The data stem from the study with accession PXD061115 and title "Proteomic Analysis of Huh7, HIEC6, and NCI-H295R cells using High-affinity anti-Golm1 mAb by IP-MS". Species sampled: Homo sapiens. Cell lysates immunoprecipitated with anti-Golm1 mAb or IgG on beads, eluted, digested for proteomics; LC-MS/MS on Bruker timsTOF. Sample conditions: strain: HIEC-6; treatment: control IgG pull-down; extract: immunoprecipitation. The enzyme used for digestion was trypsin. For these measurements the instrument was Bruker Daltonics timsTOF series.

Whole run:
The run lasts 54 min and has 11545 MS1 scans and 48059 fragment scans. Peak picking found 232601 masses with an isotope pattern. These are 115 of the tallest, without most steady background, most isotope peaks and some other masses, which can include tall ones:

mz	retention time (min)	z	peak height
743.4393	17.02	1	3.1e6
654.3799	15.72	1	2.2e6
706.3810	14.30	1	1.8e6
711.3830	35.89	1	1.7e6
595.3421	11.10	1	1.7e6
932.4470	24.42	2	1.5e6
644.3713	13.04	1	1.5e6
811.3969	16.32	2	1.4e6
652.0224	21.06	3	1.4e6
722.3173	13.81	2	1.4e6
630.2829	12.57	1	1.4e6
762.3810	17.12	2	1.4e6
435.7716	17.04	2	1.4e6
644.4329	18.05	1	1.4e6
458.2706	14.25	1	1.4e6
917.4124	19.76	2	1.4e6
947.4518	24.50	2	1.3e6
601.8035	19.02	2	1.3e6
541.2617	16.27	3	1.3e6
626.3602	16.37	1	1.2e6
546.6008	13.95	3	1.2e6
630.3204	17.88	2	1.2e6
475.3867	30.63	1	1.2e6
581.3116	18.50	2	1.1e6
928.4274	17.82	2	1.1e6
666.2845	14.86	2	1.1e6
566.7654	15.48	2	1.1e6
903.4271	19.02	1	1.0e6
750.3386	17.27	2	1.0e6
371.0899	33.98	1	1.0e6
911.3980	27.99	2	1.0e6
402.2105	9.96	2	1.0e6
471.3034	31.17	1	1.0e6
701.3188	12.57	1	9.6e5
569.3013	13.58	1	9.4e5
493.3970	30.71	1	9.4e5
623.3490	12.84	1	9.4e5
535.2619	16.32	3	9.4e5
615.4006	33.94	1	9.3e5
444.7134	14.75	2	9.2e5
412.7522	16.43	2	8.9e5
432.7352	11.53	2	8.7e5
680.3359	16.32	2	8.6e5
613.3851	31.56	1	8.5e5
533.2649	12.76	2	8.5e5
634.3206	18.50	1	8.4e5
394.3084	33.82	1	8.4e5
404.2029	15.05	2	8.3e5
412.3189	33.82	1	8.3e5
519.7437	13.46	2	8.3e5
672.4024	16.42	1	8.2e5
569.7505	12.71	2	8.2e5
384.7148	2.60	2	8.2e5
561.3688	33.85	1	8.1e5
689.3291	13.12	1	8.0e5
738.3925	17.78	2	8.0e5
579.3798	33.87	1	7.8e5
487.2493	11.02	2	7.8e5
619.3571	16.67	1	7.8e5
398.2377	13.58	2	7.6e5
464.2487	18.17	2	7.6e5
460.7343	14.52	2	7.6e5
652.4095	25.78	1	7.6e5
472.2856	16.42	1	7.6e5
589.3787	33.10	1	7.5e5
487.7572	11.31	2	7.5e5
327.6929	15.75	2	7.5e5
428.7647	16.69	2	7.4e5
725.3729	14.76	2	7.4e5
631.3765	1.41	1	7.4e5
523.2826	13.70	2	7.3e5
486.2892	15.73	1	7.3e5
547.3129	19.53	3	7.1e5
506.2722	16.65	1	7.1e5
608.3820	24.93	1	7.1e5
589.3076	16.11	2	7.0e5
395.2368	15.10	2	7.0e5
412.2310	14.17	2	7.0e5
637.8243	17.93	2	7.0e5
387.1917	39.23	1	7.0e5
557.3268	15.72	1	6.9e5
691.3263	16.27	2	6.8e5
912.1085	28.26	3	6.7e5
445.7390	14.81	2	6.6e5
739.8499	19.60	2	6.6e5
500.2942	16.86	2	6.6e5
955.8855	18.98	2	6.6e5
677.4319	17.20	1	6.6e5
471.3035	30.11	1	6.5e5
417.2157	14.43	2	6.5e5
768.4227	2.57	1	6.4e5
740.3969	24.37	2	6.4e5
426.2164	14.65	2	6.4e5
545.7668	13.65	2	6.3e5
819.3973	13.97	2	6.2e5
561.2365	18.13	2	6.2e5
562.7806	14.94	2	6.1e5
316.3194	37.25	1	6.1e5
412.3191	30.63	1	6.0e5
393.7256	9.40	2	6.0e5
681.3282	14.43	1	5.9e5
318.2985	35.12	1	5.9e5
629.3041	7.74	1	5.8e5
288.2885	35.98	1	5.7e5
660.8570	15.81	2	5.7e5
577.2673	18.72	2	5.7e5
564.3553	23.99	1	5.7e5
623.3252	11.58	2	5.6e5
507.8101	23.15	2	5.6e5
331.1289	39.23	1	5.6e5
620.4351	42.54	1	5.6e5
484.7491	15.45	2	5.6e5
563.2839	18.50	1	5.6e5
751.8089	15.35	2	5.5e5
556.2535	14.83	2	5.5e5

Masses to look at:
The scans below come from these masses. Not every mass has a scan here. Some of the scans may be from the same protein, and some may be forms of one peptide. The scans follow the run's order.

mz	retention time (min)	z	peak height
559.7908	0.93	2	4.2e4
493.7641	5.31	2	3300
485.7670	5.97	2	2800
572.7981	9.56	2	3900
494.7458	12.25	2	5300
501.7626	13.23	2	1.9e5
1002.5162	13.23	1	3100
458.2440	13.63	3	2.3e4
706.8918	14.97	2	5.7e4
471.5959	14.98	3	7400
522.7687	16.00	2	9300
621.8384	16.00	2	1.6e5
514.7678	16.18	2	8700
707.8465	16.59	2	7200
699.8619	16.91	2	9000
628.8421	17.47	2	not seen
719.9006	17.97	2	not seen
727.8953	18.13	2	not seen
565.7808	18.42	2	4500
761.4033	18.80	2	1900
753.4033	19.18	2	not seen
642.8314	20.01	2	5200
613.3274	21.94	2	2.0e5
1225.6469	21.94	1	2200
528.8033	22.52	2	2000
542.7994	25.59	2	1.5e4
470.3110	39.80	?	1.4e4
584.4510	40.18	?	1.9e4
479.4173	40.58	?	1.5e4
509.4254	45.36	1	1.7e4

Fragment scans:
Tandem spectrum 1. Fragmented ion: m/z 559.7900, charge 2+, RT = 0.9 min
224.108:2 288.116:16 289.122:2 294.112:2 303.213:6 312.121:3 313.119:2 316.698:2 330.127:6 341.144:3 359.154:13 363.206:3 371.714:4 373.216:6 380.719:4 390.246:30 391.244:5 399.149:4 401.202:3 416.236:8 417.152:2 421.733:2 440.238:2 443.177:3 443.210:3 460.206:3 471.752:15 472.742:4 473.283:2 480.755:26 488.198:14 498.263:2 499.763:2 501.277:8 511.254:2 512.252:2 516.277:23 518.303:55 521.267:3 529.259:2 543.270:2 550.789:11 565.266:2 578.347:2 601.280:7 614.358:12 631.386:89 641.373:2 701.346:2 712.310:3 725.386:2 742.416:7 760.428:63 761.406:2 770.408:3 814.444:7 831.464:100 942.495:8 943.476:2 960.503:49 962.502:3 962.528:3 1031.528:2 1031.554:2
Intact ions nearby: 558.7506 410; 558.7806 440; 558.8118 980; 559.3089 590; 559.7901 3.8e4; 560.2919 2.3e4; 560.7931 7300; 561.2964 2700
Peak labels: 303.21 = y2, 390.25 = y3, 518.30 = y4, 631.39 = y5, 760.43 = y6, 380.72 = y6++, 831.46 = y7, 416.24 = y7++, 960.50 = y8, 480.76 = y8++, 1031.55 = y9, 516.28 = y9++, 288.12 = b3, 359.15 = b4, 488.20 = b5, 601.28 = b6, 472.74 = b9++, 373.22 = y3-NH3, 501.28 = y4-NH3, 614.36 = y5-NH3, 742.42 = y6-H2O, 371.71 = y6-H2O++, 814.44 = y7-NH3, 942.50 = y8-H2O, 943.48 = y8-NH3, 471.75 = y8-H2O++, 341.14 = b4-H2O, 712.31 = b7-NH3, 460.21 = a5, 550.79 = prec-H2O++, 330.13 = internal-EAE, 443.21 = internal-EAEL
Top hit: SAEAELQSKR, 99%

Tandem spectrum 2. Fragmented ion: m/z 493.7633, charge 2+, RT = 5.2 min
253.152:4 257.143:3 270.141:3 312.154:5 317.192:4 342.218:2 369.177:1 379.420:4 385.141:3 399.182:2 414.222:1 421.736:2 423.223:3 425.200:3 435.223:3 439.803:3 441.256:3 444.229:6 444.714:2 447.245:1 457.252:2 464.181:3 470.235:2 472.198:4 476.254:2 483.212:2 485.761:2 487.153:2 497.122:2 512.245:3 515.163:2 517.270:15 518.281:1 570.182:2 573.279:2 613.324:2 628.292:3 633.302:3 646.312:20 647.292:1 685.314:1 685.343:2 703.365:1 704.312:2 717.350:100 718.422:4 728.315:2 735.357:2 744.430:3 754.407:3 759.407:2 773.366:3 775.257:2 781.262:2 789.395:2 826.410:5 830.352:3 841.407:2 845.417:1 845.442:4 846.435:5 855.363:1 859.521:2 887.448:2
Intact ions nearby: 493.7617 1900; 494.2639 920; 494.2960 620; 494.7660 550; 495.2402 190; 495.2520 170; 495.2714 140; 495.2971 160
Peak labels: 317.19 = y3, 517.27 = y5, 646.31 = y6, 717.35 = y7, 845.44 = y8, 423.22 = y8++, 414.22 = y8-H2O++, 253.15 = b2-NH3
Top hit: (ac)-VKAEAEAAR, 80%; else VK(ac)AEAEAAR, 5%

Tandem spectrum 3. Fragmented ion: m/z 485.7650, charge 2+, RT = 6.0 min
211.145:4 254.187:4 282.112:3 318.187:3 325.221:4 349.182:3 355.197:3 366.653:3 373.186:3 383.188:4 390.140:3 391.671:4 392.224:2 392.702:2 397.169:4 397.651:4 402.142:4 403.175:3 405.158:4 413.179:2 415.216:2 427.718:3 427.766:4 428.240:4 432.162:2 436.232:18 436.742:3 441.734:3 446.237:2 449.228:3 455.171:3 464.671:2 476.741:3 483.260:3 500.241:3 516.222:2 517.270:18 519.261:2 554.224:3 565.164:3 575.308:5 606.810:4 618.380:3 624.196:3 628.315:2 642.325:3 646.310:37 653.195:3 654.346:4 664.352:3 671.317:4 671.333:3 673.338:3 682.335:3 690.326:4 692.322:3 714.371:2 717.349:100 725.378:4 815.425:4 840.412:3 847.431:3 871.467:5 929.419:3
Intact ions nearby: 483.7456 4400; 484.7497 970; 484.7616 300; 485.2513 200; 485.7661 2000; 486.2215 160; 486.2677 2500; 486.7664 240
Peak labels: none made
Top hit: no reliable match

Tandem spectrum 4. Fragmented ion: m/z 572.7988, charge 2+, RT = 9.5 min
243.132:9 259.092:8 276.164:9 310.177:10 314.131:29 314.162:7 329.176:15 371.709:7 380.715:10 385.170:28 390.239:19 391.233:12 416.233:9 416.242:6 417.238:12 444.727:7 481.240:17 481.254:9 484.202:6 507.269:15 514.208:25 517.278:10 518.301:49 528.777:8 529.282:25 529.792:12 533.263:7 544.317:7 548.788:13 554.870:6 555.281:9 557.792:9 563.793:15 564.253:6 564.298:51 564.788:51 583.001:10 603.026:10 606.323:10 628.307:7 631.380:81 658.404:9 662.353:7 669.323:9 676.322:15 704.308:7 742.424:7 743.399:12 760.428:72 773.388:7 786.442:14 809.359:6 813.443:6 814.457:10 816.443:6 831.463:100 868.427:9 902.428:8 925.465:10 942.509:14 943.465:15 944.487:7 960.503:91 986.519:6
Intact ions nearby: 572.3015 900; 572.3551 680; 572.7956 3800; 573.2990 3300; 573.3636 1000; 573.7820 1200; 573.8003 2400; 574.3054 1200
Against scan 1, the neutral mass is about 26.02 Da heavier. Recurring here: that scan's y3, y4, y5, y6, y6++, y7, y7++ and y8. Shifted by that mass: scan 1's b3 to 314.13, b4 to 385.17, b5 to 514.21.
Peak labels: 390.24 = y3, 518.30 = y4, 631.38 = y5, 760.43 = y6, 380.72 = y6++, 831.46 = y7, 416.24 = y7++, 960.50 = y8, 314.13 = b3, 385.17 = b4, 514.21 = b5, 742.42 = y6-H2O, 743.40 = y6-NH3, 371.71 = y6-H2O++, 813.44 = y7-H2O, 942.51 = y8-H2O, 943.47 = y8-NH3, 507.27 = y9-H2O++, 563.79 = prec-H2O++, 564.30 = prec-NH3++, 243.13 = internal-EL
Top hit: (+26)-SAEAELQSKR, 75%; else something else, 25%

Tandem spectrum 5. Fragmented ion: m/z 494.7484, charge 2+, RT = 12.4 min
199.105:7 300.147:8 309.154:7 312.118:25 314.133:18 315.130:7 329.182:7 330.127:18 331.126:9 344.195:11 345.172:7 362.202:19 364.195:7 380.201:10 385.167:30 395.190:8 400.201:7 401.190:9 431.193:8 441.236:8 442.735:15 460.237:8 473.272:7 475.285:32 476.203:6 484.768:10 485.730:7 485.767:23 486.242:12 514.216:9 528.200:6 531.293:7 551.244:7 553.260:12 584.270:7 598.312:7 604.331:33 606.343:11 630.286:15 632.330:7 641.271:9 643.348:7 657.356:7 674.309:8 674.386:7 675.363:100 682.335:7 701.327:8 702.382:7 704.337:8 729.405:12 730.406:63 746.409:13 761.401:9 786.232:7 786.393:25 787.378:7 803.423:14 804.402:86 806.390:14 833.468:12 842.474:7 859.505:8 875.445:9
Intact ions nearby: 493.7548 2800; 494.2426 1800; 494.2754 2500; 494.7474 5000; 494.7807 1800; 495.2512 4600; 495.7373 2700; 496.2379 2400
Peak labels: 362.20 = y3, 475.29 = y4, 604.33 = y5, 675.36 = y6, 804.40 = y7, 875.45 = y8, 314.13 = b3, 385.17 = b4, 514.22 = b5, 344.20 = y3-H2O, 345.17 = y3-NH3, 657.36 = y6-H2O, 329.18 = y6-H2O++, 786.39 = y7-H2O, 787.38 = y7-NH3, 486.24 = prec-NH3++, 312.12 = internal-EAE-H2O, 330.13 = internal-EAE
Top hit: (+26)-SAEAELQSK, 90%

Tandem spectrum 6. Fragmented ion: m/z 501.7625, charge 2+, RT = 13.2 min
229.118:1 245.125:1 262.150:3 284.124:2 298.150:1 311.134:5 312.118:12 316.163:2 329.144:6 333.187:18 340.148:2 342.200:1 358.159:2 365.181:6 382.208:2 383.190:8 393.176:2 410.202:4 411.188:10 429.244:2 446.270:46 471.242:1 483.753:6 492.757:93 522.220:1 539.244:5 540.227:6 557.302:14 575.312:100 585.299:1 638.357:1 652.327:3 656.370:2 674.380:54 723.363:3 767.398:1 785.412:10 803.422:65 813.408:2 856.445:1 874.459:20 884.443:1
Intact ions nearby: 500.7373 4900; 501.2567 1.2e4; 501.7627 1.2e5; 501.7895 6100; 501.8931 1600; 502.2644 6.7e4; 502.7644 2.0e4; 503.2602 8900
Peak labels: 262.15 = y2, 333.19 = y3, 446.27 = y4, 575.31 = y5, 674.38 = y6, 803.42 = y7, 874.46 = y8, 329.14 = b3, 245.13 = y2-NH3, 316.16 = y3-NH3, 429.24 = y4-NH3, 557.30 = y5-H2O, 656.37 = y6-H2O, 785.41 = y7-H2O, 856.45 = y8-H2O, 311.13 = b3-H2O, 312.12 = b3-NH3, 410.20 = b4-H2O, 411.19 = b4-NH3, 539.24 = b5-H2O, 540.23 = b5-NH3, 652.33 = b6-H2O, 723.36 = b7-H2O, 492.76 = prec-H2O++, 229.12 = internal-EV, 340.15 = internal-EVE-H2O, 342.20 = internal-VEL, 358.16 = internal-EVE, 471.24 = internal-EVEL
Top hit: QAEVELASR, 99%

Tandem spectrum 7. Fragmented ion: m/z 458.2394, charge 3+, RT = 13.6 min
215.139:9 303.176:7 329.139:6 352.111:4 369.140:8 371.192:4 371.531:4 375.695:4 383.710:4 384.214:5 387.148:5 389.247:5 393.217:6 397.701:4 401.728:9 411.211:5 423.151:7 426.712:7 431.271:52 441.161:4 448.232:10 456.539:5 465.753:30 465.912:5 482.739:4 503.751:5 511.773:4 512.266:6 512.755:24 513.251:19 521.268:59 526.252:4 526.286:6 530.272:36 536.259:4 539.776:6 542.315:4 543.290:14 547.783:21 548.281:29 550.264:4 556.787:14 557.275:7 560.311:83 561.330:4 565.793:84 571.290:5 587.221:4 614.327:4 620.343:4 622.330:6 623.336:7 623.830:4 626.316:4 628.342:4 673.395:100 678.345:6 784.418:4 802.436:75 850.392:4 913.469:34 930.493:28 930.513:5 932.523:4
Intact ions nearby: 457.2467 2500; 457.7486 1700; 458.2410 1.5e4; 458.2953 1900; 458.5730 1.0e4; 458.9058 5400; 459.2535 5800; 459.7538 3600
Peak labels: 303.18 = y2, 431.27 = y3, 560.31 = y4, 673.40 = y5, 802.44 = y6, 401.73 = y6++, 930.49 = y7, 465.75 = y7++, 530.27 = y8++, 565.79 = y9++, 622.33 = y10++, 543.29 = y4-NH3, 784.42 = y6-H2O, 913.47 = y7-NH3, 521.27 = y8-H2O++, 556.79 = y9-H2O++, 557.28 = y9-NH3++, 215.14 = a2, 369.14 = internal-EQE-H2O, 371.19 = internal-QEL, 387.15 = internal-EQE
Top hit: ELAEQELEKQR, 99%

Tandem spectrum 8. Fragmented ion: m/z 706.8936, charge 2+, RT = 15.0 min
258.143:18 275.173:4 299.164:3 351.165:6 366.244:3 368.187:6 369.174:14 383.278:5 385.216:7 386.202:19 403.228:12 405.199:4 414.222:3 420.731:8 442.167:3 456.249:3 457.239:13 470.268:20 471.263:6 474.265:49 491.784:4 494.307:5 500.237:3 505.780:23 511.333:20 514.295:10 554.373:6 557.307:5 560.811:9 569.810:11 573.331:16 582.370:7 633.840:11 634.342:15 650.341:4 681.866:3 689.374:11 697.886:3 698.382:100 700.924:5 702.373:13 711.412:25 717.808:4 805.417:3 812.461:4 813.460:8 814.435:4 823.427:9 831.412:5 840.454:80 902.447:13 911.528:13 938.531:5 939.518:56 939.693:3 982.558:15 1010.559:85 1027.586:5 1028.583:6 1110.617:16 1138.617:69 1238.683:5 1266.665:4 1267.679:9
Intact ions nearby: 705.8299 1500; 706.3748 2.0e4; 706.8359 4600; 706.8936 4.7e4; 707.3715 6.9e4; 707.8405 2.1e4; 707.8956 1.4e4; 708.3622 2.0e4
Peak labels: 275.17 = y2, 403.23 = y3, 474.27 = y4, 573.33 = y5, 702.37 = y6, 831.41 = y7, 902.45 = y8, 650.34 = y11++, 383.28 = b3, 511.33 = b4, 582.37 = b5, 711.41 = b6, 840.45 = b7, 420.73 = b7++, 939.52 = b8, 470.27 = b8++, 1010.56 = b9, 505.78 = b9++, 1138.62 = b10, 569.81 = b10++, 1266.67 = b11, 633.84 = b11++, 258.14 = y2-NH3, 385.22 = y3-H2O, 386.20 = y3-NH3, 457.24 = y4-NH3, 366.24 = b3-NH3, 494.31 = b4-NH3, 823.43 = b7-NH3, 560.81 = b10-H2O++, 554.37 = a5, 812.46 = a7, 911.53 = a8, 982.56 = a9, 1110.62 = a10, 1238.68 = a11, 697.89 = prec-H2O++, 698.38 = prec-NH3++, 634.34 = b11++ iso1
Top hit: LRLQAEEVAQQK, 99%

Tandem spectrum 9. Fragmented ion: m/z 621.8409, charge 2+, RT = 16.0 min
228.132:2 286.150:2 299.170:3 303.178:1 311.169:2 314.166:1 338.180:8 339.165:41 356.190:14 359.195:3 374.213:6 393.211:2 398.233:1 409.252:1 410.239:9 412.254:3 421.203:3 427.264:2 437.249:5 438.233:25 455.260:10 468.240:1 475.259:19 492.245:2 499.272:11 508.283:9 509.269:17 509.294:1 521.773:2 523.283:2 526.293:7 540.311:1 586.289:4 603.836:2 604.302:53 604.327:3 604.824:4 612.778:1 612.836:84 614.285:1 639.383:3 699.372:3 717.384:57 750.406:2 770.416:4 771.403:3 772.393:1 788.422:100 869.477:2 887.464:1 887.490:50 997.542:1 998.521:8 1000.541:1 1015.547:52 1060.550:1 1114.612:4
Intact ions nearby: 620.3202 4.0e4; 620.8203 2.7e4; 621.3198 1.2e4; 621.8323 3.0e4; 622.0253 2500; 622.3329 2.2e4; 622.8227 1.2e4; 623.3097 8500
Peak labels: 303.18 = y2, 374.21 = y3, 475.26 = y4, 604.30 = y5, 717.38 = y6, 359.20 = y6++, 788.42 = y7, 887.49 = y8, 1015.55 = y9, 508.28 = y9++, 1114.61 = y10, 228.13 = b2, 356.19 = b3, 455.26 = b4, 526.29 = b5, 639.38 = b6, 869.48 = b8, 286.15 = y2-NH3, 586.29 = y5-H2O, 699.37 = y6-H2O, 770.42 = y7-H2O, 771.40 = y7-NH3, 997.54 = y9-H2O, 998.52 = y9-NH3, 499.27 = y9-H2O++, 338.18 = b3-H2O, 339.17 = b3-NH3, 437.25 = b4-H2O, 438.23 = b4-NH3, 509.27 = b5-NH3, 750.41 = b7-H2O, 427.26 = a4, 612.84 = prec-H2O++, 299.17 = internal-QVA, 412.25 = internal-QVAL
Top hit: QVQVALETAQR, 99%

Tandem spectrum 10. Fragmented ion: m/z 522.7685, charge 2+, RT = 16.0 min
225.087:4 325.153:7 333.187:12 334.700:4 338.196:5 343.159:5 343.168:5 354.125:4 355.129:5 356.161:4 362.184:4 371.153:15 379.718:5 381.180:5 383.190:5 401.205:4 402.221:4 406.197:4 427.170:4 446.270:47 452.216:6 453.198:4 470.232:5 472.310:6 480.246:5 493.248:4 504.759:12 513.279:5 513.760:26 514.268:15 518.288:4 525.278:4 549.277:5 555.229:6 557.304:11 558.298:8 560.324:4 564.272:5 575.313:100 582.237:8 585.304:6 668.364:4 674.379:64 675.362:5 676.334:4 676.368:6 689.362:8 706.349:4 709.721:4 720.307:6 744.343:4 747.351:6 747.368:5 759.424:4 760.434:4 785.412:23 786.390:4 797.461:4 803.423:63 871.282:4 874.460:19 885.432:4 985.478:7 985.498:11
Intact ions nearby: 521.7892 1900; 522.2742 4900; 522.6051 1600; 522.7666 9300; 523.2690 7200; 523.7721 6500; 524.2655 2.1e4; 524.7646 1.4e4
Against scan 6, the neutral mass is about 42.01 Da heavier. The peaks in common include that scan's y3, y4, y5, y6, y7 and y8. Moved by the same mass: that scan's b3 to 371.15.
Peak labels: 333.19 = y3, 446.27 = y4, 575.31 = y5, 674.38 = y6, 803.42 = y7, 874.46 = y8, 371.15 = b3, 557.30 = y5-H2O, 785.41 = y7-H2O, 786.39 = y7-NH3, 225.09 = b2-NH3, 354.13 = b3-NH3, 452.22 = b4-H2O, 453.20 = b4-NH3, 582.24 = b5-NH3, 343.16 = a3, 513.76 = prec-H2O++
Top hit: (ac)-QAEVELASR, 75%; else something else, 25%

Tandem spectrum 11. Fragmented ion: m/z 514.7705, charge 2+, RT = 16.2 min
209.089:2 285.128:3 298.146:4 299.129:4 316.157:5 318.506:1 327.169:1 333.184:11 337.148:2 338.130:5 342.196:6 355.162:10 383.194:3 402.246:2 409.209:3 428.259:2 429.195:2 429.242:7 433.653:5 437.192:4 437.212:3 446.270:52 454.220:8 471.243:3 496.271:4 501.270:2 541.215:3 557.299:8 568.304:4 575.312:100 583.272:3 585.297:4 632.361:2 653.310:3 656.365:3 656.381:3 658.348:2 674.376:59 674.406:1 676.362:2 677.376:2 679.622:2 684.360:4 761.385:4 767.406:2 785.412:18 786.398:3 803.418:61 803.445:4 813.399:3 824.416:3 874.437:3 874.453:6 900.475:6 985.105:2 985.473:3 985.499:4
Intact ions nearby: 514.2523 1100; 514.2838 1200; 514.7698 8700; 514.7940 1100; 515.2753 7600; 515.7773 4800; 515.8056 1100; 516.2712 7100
Compared with scan 6, the neutral mass is about 26.02 Da heavier. Recurring here: scan 6's y3, y4, y5, y6, y7 and y8. Shifted by that mass: that scan's b3 to 355.16.
Peak labels: 333.18 = y3, 446.27 = y4, 575.31 = y5, 674.38 = y6, 803.42 = y7, 874.45 = y8, 355.16 = b3, 454.22 = b4, 583.27 = b5, 767.41 = b7, 316.16 = y3-NH3, 428.26 = y4-H2O, 429.24 = y4-NH3, 557.30 = y5-H2O, 656.37 = y6-H2O, 785.41 = y7-H2O, 786.40 = y7-NH3, 209.09 = b2-NH3, 337.15 = b3-H2O, 338.13 = b3-NH3, 437.21 = b4-NH3, 327.17 = a3, 429.20 = internal-AEVE, 471.24 = internal-EVEL
Top hit: (+26)-QAEVELASR, 80%; else something else, 20%

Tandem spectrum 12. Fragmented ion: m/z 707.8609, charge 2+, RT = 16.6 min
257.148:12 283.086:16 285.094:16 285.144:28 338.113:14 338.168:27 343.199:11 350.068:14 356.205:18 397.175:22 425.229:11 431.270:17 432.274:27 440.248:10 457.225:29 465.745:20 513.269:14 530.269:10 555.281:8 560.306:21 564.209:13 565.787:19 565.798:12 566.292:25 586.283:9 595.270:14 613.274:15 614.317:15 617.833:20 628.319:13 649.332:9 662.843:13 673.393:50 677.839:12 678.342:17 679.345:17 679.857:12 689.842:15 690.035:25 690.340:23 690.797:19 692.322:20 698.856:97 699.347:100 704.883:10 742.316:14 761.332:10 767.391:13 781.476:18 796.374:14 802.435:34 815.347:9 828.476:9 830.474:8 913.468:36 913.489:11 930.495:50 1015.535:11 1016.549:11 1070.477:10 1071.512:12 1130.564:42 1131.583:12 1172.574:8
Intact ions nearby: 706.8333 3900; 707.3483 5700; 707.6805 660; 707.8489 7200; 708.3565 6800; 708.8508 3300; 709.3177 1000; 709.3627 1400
Relative to scan 7, this peptide measures about 42.01 Da heavier. Recurring here: that scan's y3, y4, y5, y6, y7, y7++, y8++ and y9++.
Peak labels: 431.27 = y3, 560.31 = y4, 673.39 = y5, 802.44 = y6, 930.50 = y7, 465.75 = y7++, 530.27 = y8++, 1130.56 = y9, 565.80 = y9++, 285.14 = b2, 613.27 = b5, 742.32 = b6, 913.47 = y7-NH3, 338.17 = b3-H2O, 595.27 = b5-H2O, 257.15 = a2, 698.86 = prec-H2O++, 699.35 = prec-NH3++
Top hit: (ac)-ELAEQELEKQR, 65%; else something else, 35%

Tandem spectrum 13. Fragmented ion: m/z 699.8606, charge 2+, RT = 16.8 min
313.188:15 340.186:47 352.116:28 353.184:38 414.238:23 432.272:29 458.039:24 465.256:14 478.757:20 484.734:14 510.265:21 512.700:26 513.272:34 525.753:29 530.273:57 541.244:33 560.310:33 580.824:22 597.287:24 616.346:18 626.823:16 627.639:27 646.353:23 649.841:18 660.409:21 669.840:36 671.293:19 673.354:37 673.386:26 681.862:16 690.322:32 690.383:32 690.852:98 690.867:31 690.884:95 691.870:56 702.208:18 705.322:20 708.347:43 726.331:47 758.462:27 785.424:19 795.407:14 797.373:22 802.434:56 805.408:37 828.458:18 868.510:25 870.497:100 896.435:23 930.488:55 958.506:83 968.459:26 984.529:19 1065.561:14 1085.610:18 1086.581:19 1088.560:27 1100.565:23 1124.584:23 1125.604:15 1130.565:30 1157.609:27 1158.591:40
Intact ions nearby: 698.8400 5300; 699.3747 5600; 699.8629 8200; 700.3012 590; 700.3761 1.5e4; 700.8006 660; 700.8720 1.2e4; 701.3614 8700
Relative to scan 7, this peptide measures about 26.01 Da heavier. The peaks in common include scan 7's y4, y5, y6, y7 and y8++.
Peak labels: 560.31 = y4, 673.39 = y5, 802.43 = y6, 930.49 = y7, 530.27 = y8++, 1130.57 = y9, 340.19 = b3, 597.29 = b5, 726.33 = b6, 968.46 = b8, 414.24 = y3-NH3, 785.42 = y6-NH3, 690.87 = prec-H2O++
Top hit: (+26)-ELAEQELEKQR, 65%; else something else, 35%

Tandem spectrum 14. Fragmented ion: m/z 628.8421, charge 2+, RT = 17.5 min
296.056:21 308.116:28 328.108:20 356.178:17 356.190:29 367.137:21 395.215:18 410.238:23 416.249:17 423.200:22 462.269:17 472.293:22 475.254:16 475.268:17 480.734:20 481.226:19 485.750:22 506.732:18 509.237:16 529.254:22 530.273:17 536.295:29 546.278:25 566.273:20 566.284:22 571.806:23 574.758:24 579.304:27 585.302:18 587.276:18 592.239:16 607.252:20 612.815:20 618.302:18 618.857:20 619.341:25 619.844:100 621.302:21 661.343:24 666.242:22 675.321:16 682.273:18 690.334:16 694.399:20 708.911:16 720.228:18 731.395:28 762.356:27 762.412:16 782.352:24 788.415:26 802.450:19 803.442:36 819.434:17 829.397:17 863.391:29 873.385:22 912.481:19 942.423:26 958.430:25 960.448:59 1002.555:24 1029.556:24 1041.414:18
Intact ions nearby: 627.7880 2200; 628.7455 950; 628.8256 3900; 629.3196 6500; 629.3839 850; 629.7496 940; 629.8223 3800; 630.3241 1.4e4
Peak labels: 475.27 = y4, 731.40 = y6, 802.45 = y7, 1029.56 = y9, 356.19 = b3, 619.84 = prec-H2O++
Top hit: QVQVALE(me)TAQR, 25%; else something else, 75%

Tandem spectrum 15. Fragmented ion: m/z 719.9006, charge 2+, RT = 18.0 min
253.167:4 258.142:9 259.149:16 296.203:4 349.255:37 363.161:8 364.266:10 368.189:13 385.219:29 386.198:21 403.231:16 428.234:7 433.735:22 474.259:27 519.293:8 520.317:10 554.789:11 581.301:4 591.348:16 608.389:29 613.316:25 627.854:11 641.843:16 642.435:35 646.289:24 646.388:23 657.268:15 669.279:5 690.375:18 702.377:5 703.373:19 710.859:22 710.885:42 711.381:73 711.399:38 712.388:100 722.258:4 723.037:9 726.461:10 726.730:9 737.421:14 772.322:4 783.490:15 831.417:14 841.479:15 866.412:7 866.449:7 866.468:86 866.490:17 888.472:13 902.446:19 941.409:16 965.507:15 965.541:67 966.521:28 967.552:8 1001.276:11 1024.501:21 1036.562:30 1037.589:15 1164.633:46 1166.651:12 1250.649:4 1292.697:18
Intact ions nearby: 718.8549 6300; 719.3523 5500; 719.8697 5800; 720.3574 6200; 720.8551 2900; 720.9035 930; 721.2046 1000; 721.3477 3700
Relative to scan 8, this peptide measures about 26.01 Da heavier. Recurring here: that scan's y3, y4, y6, y7 and y8. Shifted by that mass, divided by the ion's charge: that scan's b5 to 608.39, b6 to 737.42, b7 to 866.47, b7++ to 433.74, b8 to 965.54.
Peak labels: 403.23 = y3, 474.26 = y4, 702.38 = y6, 831.42 = y7, 902.45 = y8, 296.20 = b2, 608.39 = b5, 737.42 = b6, 866.47 = b7, 433.74 = b7++, 965.54 = b8, 1036.56 = b9, 1164.63 = b10, 1292.70 = b11, 258.14 = y2-NH3, 385.22 = y3-H2O, 386.20 = y3-NH3, 641.84 = y11-NH3++, 520.32 = b4-NH3, 711.40 = prec-NH3++
Top hit: (+26)-LRLQAEEVAQQK, 70%; else something else, 30%

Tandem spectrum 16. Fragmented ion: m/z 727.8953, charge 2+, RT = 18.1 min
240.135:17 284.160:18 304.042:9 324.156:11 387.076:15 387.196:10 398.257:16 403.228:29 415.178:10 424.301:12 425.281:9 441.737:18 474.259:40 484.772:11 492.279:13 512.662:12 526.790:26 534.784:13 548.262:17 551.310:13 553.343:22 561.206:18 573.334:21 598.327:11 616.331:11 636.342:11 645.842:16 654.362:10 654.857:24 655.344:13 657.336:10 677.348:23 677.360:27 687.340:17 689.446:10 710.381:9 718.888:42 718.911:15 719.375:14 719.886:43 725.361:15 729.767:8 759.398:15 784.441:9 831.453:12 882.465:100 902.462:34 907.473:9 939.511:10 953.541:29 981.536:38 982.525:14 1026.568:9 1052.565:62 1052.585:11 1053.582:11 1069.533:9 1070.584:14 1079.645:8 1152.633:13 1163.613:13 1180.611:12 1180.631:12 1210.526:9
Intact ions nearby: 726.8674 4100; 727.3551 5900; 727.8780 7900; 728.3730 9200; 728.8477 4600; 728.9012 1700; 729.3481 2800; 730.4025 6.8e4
Compared with scan 8, the neutral mass is about 42.00 Da heavier. Shared peaks include that scan's y3, y4, y5 and y8. Shifted by that mass, divided by the ion's charge: scan 8's b3 to 425.28, b4 to 553.34, b7 to 882.47, b7++ to 441.74, b8 to 981.54.
Peak labels: 403.23 = y3, 474.26 = y4, 573.33 = y5, 902.46 = y8, 425.28 = b3, 553.34 = b4, 882.47 = b7, 441.74 = b7++, 981.54 = b8, 1052.57 = b9, 526.79 = b9++, 1180.63 = b10, 1163.61 = b10-NH3, 645.84 = b11-H2O++, 953.54 = a8, 1152.63 = a10, 718.89 = prec-H2O++
Top hit: (ac)-LRLQAEEVAQQK, 65%; else something else, 35%

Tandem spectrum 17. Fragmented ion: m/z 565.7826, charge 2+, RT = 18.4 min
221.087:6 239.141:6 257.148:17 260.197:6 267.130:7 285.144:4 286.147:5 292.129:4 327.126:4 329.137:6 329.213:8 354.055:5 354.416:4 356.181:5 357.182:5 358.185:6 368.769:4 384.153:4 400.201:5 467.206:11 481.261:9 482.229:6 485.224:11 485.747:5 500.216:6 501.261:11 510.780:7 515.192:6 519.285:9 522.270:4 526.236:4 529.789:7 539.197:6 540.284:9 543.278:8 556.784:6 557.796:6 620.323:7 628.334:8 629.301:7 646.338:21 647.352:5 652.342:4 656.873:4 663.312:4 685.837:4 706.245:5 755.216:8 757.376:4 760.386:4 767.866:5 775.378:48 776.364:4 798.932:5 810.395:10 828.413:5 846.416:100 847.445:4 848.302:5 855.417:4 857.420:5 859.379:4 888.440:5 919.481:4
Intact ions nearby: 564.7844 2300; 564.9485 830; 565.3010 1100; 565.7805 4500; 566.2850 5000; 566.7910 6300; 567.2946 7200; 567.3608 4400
Peak labels: 646.34 = y5, 775.38 = y6, 846.42 = y7, 285.14 = b2, 356.18 = b3, 485.22 = b4, 855.42 = b7, 501.26 = y4-NH3, 628.33 = y5-H2O, 757.38 = y6-H2O, 828.41 = y7-H2O, 267.13 = b2-H2O, 467.21 = b4-H2O, 257.15 = a2, 556.78 = prec-H2O++
Top hit: (ac)-ELAEQELEK, 75%; else something else, 25%

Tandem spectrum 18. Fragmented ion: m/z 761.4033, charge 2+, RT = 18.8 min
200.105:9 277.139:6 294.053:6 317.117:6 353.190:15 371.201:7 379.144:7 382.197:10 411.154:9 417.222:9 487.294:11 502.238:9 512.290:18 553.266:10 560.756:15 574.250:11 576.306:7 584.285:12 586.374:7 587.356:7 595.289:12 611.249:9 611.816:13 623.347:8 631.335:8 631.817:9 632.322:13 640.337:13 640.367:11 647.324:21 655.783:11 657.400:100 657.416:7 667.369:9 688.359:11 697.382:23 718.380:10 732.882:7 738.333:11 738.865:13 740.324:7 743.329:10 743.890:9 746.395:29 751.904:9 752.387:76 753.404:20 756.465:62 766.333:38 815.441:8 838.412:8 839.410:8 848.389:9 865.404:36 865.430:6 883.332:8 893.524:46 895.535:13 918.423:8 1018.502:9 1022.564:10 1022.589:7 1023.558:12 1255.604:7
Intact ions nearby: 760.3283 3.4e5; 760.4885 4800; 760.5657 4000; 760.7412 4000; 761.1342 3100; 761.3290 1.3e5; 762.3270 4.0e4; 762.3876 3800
Peak labels: 487.29 = y4, 657.40 = y6, 756.47 = y7, 893.52 = y8, 1022.56 = y9, 576.31 = y10++, 640.34 = y11++, 766.33 = b6, 865.40 = b7, 640.37 = y6-NH3, 631.34 = y11-H2O++, 631.82 = y11-NH3++, 688.36 = y12-NH3++, 918.42 = b8-H2O, 738.33 = a6, 752.39 = prec-H2O++, 632.32 = y11-NH3++ iso1, 1023.56 = y9 iso1
Top hit: (ac)-SLQEEHVAVAQLR, 85%; else something else, 15%

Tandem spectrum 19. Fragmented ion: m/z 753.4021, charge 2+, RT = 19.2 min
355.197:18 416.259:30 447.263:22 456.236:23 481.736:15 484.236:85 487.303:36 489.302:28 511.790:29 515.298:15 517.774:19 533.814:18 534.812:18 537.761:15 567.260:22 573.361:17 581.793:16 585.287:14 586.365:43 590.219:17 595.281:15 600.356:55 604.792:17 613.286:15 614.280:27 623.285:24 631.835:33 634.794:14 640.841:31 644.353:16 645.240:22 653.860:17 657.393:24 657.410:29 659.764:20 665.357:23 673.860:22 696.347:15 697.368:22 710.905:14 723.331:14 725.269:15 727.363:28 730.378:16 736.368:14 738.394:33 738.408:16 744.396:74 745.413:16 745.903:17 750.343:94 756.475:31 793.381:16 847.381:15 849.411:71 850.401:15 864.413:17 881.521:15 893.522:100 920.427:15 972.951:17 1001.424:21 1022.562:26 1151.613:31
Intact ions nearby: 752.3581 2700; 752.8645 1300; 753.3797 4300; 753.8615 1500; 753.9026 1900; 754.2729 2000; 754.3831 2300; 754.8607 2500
Against scan 18, the neutral mass is about 16.00 Da lighter. Recurring here: scan 18's y4, y6, y7, y8 and y9. Shifted by that mass: scan 18's b6 to 750.34, b7 to 849.41.
Peak labels: 416.26 = y3, 487.30 = y4, 586.37 = y5, 657.41 = y6, 756.48 = y7, 893.52 = y8, 447.26 = y8++, 1022.56 = y9, 511.79 = y9++, 1151.61 = y10, 355.20 = b3, 484.24 = b4, 613.29 = b5, 750.34 = b6, 849.41 = b7, 631.84 = y11-NH3++, 595.28 = b5-H2O, 585.29 = a5, 744.40 = prec-H2O++
Top hit: (+26)-SLQEEHVAVAQLR, 90%

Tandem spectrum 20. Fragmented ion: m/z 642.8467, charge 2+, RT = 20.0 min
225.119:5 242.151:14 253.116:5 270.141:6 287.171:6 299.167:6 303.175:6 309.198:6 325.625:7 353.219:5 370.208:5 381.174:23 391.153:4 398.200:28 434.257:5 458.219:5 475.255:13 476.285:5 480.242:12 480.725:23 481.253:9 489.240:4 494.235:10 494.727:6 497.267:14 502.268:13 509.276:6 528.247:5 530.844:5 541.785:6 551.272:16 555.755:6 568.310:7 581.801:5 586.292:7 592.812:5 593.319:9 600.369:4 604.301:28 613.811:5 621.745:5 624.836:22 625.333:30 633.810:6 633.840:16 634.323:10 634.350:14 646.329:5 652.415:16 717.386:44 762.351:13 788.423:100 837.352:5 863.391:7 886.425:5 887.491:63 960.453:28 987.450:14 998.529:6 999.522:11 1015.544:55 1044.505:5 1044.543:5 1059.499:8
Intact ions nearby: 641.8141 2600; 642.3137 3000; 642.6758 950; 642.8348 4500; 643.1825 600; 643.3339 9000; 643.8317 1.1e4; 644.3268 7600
Against scan 9, the neutral mass is about 42.01 Da heavier. The peaks in common include that scan's y2, y4, y5, y6, y7, y8 and y9. Moved by the same mass: that scan's b2 to 270.14, b3 to 398.20, b4 to 497.27, b5 to 568.31.
Peak labels: 303.18 = y2, 475.26 = y4, 604.30 = y5, 717.39 = y6, 788.42 = y7, 887.49 = y8, 1015.54 = y9, 270.14 = b2, 398.20 = b3, 497.27 = b4, 568.31 = b5, 586.29 = y5-H2O, 998.53 = y9-NH3, 253.12 = b2-NH3, 381.17 = b3-NH3, 480.24 = b4-NH3, 551.27 = b5-NH3, 242.15 = a2, 370.21 = a3, 633.84 = prec-H2O++, 634.32 = prec-NH3++, 299.17 = internal-QVA
Top hit: (ac)-QVQVALETAQR, 75%; else something else, 25%

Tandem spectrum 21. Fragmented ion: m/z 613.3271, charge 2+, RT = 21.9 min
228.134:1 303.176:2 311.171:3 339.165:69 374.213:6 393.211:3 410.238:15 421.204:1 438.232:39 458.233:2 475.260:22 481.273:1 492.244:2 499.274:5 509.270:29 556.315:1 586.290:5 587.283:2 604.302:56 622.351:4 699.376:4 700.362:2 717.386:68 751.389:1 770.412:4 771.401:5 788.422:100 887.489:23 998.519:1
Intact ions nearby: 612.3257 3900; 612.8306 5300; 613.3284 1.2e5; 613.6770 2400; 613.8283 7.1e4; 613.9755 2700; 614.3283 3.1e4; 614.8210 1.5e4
Compared with scan 9, this peptide measures about 17.03 Da lighter. Shared peaks include scan 9's y2, y3, y4, y5, y6, y7 and y8. Moved by the same mass: scan 9's b3 to 339.17, b4 to 438.23, b5 to 509.27, b6 to 622.35.
Peak labels: 303.18 = y2, 374.21 = y3, 475.26 = y4, 604.30 = y5, 717.39 = y6, 788.42 = y7, 887.49 = y8, 339.17 = b3, 438.23 = b4, 509.27 = b5, 622.35 = b6, 751.39 = b7, 458.23 = y4-NH3, 586.29 = y5-H2O, 699.38 = y6-H2O, 700.36 = y6-NH3, 770.41 = y7-H2O, 771.40 = y7-NH3, 998.52 = y9-NH3, 499.27 = y9-H2O++, 421.20 = b4-NH3, 492.24 = b5-NH3, 311.17 = a3, 410.24 = a4, 481.27 = a5, 228.13 = internal-VQ
Top hit: (pyro)-QVQVALETAQR, 99%

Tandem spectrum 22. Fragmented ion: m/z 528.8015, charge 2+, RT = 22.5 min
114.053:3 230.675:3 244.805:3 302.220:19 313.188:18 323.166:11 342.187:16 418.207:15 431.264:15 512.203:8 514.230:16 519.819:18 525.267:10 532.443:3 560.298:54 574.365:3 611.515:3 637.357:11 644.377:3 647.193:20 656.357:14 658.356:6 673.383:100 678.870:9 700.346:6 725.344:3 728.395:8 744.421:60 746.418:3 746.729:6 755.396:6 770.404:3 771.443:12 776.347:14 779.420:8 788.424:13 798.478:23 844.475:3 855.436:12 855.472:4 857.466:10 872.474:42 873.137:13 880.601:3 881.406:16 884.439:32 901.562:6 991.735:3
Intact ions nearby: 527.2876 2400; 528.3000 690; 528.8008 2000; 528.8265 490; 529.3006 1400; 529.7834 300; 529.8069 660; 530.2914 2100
Peak labels: 302.22 = y2, 431.26 = y3, 560.30 = y4, 673.38 = y5, 744.42 = y6, 872.47 = y7, 313.19 = b3, 755.40 = b7, 656.36 = y5-NH3, 855.47 = y7-NH3
Top hit: ALQALEELR(me), 65%; else ALQALEE(me)LR, 20%; else something else, 15%

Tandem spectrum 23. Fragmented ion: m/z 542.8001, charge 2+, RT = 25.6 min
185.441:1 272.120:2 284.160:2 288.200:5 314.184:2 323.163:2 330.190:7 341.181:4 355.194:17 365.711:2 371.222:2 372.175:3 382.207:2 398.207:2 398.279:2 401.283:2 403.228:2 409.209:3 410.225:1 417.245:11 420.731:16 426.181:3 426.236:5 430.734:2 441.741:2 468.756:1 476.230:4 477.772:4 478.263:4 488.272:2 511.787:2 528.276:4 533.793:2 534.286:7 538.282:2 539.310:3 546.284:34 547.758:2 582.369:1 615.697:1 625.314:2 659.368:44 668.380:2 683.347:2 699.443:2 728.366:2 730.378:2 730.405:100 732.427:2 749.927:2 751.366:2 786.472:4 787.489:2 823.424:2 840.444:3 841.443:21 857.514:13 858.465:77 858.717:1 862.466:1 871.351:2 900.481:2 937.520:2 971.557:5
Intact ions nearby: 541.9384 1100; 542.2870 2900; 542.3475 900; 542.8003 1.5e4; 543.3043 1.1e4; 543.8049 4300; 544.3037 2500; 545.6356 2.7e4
Peak labels: 288.20 = y2, 417.25 = y3, 546.28 = y4, 659.37 = y5, 330.19 = y5++, 730.41 = y6, 365.71 = y6++, 858.47 = y7, 971.56 = y8, 355.19 = b3, 426.24 = b4, 539.31 = b5, 528.28 = y4-H2O, 840.44 = y7-H2O, 841.44 = y7-NH3, 420.73 = y7-H2O++, 477.77 = y8-NH3++, 409.21 = b4-NH3, 533.79 = prec-H2O++, 534.29 = prec-NH3++, 372.18 = internal-LEE
Top hit: (ac)-ALQALEELR, 85%; else something else, 15%

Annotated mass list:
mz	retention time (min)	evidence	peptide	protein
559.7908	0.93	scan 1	SAEAELQSKR	PLEC
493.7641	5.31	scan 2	(ac)-VKAEAEAAR (site uncertain)	PLEC
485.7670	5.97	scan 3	no label	-
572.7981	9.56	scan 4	(+26)-SAEAELQSKR (uncertain)	PLEC, if the peptide is right
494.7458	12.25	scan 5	(+26)-SAEAELQSK	PLEC
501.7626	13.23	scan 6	QAEVELASR	PLEC
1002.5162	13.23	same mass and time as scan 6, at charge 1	QAEVELASR	PLEC
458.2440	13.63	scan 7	ELAEQELEKQR	PLEC
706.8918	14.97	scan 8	LRLQAEEVAQQK	PLEC
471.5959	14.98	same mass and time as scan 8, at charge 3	LRLQAEEVAQQK	PLEC
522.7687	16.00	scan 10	(ac)-QAEVELASR (uncertain)	PLEC, if the peptide is right
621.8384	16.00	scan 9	QVQVALETAQR	PLEC
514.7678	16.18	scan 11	(+26)-QAEVELASR (uncertain)	PLEC, if the peptide is right
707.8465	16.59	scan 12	(ac)-ELAEQELEKQR (uncertain)	PLEC, if the peptide is right
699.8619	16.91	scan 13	(+26)-ELAEQELEKQR (uncertain)	PLEC, if the peptide is right
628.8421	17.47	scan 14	QVQVALE(me)TAQR (only a guess)	PLEC, if the peptide is right
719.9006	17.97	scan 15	(+26)-LRLQAEEVAQQK (uncertain)	PLEC, if the peptide is right
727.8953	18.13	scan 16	(ac)-LRLQAEEVAQQK (uncertain)	PLEC, if the peptide is right
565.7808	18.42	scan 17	(ac)-ELAEQELEK (uncertain)	PLEC, if the peptide is right
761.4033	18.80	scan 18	(ac)-SLQEEHVAVAQLR	PLEC
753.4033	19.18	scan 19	(+26)-SLQEEHVAVAQLR	PLEC
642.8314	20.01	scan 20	(ac)-QVQVALETAQR (uncertain)	PLEC, if the peptide is right
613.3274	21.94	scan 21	(pyro)-QVQVALETAQR	PLEC
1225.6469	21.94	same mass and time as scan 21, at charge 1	(pyro)-QVQVALETAQR	PLEC
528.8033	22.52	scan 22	ALQALEELR(me) (site uncertain)	PLEC
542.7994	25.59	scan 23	(ac)-ALQALEELR	PLEC
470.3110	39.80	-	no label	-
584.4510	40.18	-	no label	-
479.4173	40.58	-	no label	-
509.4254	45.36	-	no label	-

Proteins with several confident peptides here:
- Scans 1, 2, 5, 6, 7, 8, 9, 18, 19, 21, 22 and 23: 9 peptides of Plectin (PLEC, Q15149). These scans cover residues 1649-1666, 1671-1679, 1699-1719, 1732-1744, 1781-1792 and 1825-1835 of its 4684 residues. Scans 4, 10, 11, 12, 13, 14, 15, 16, 17 and 20 may belong here too.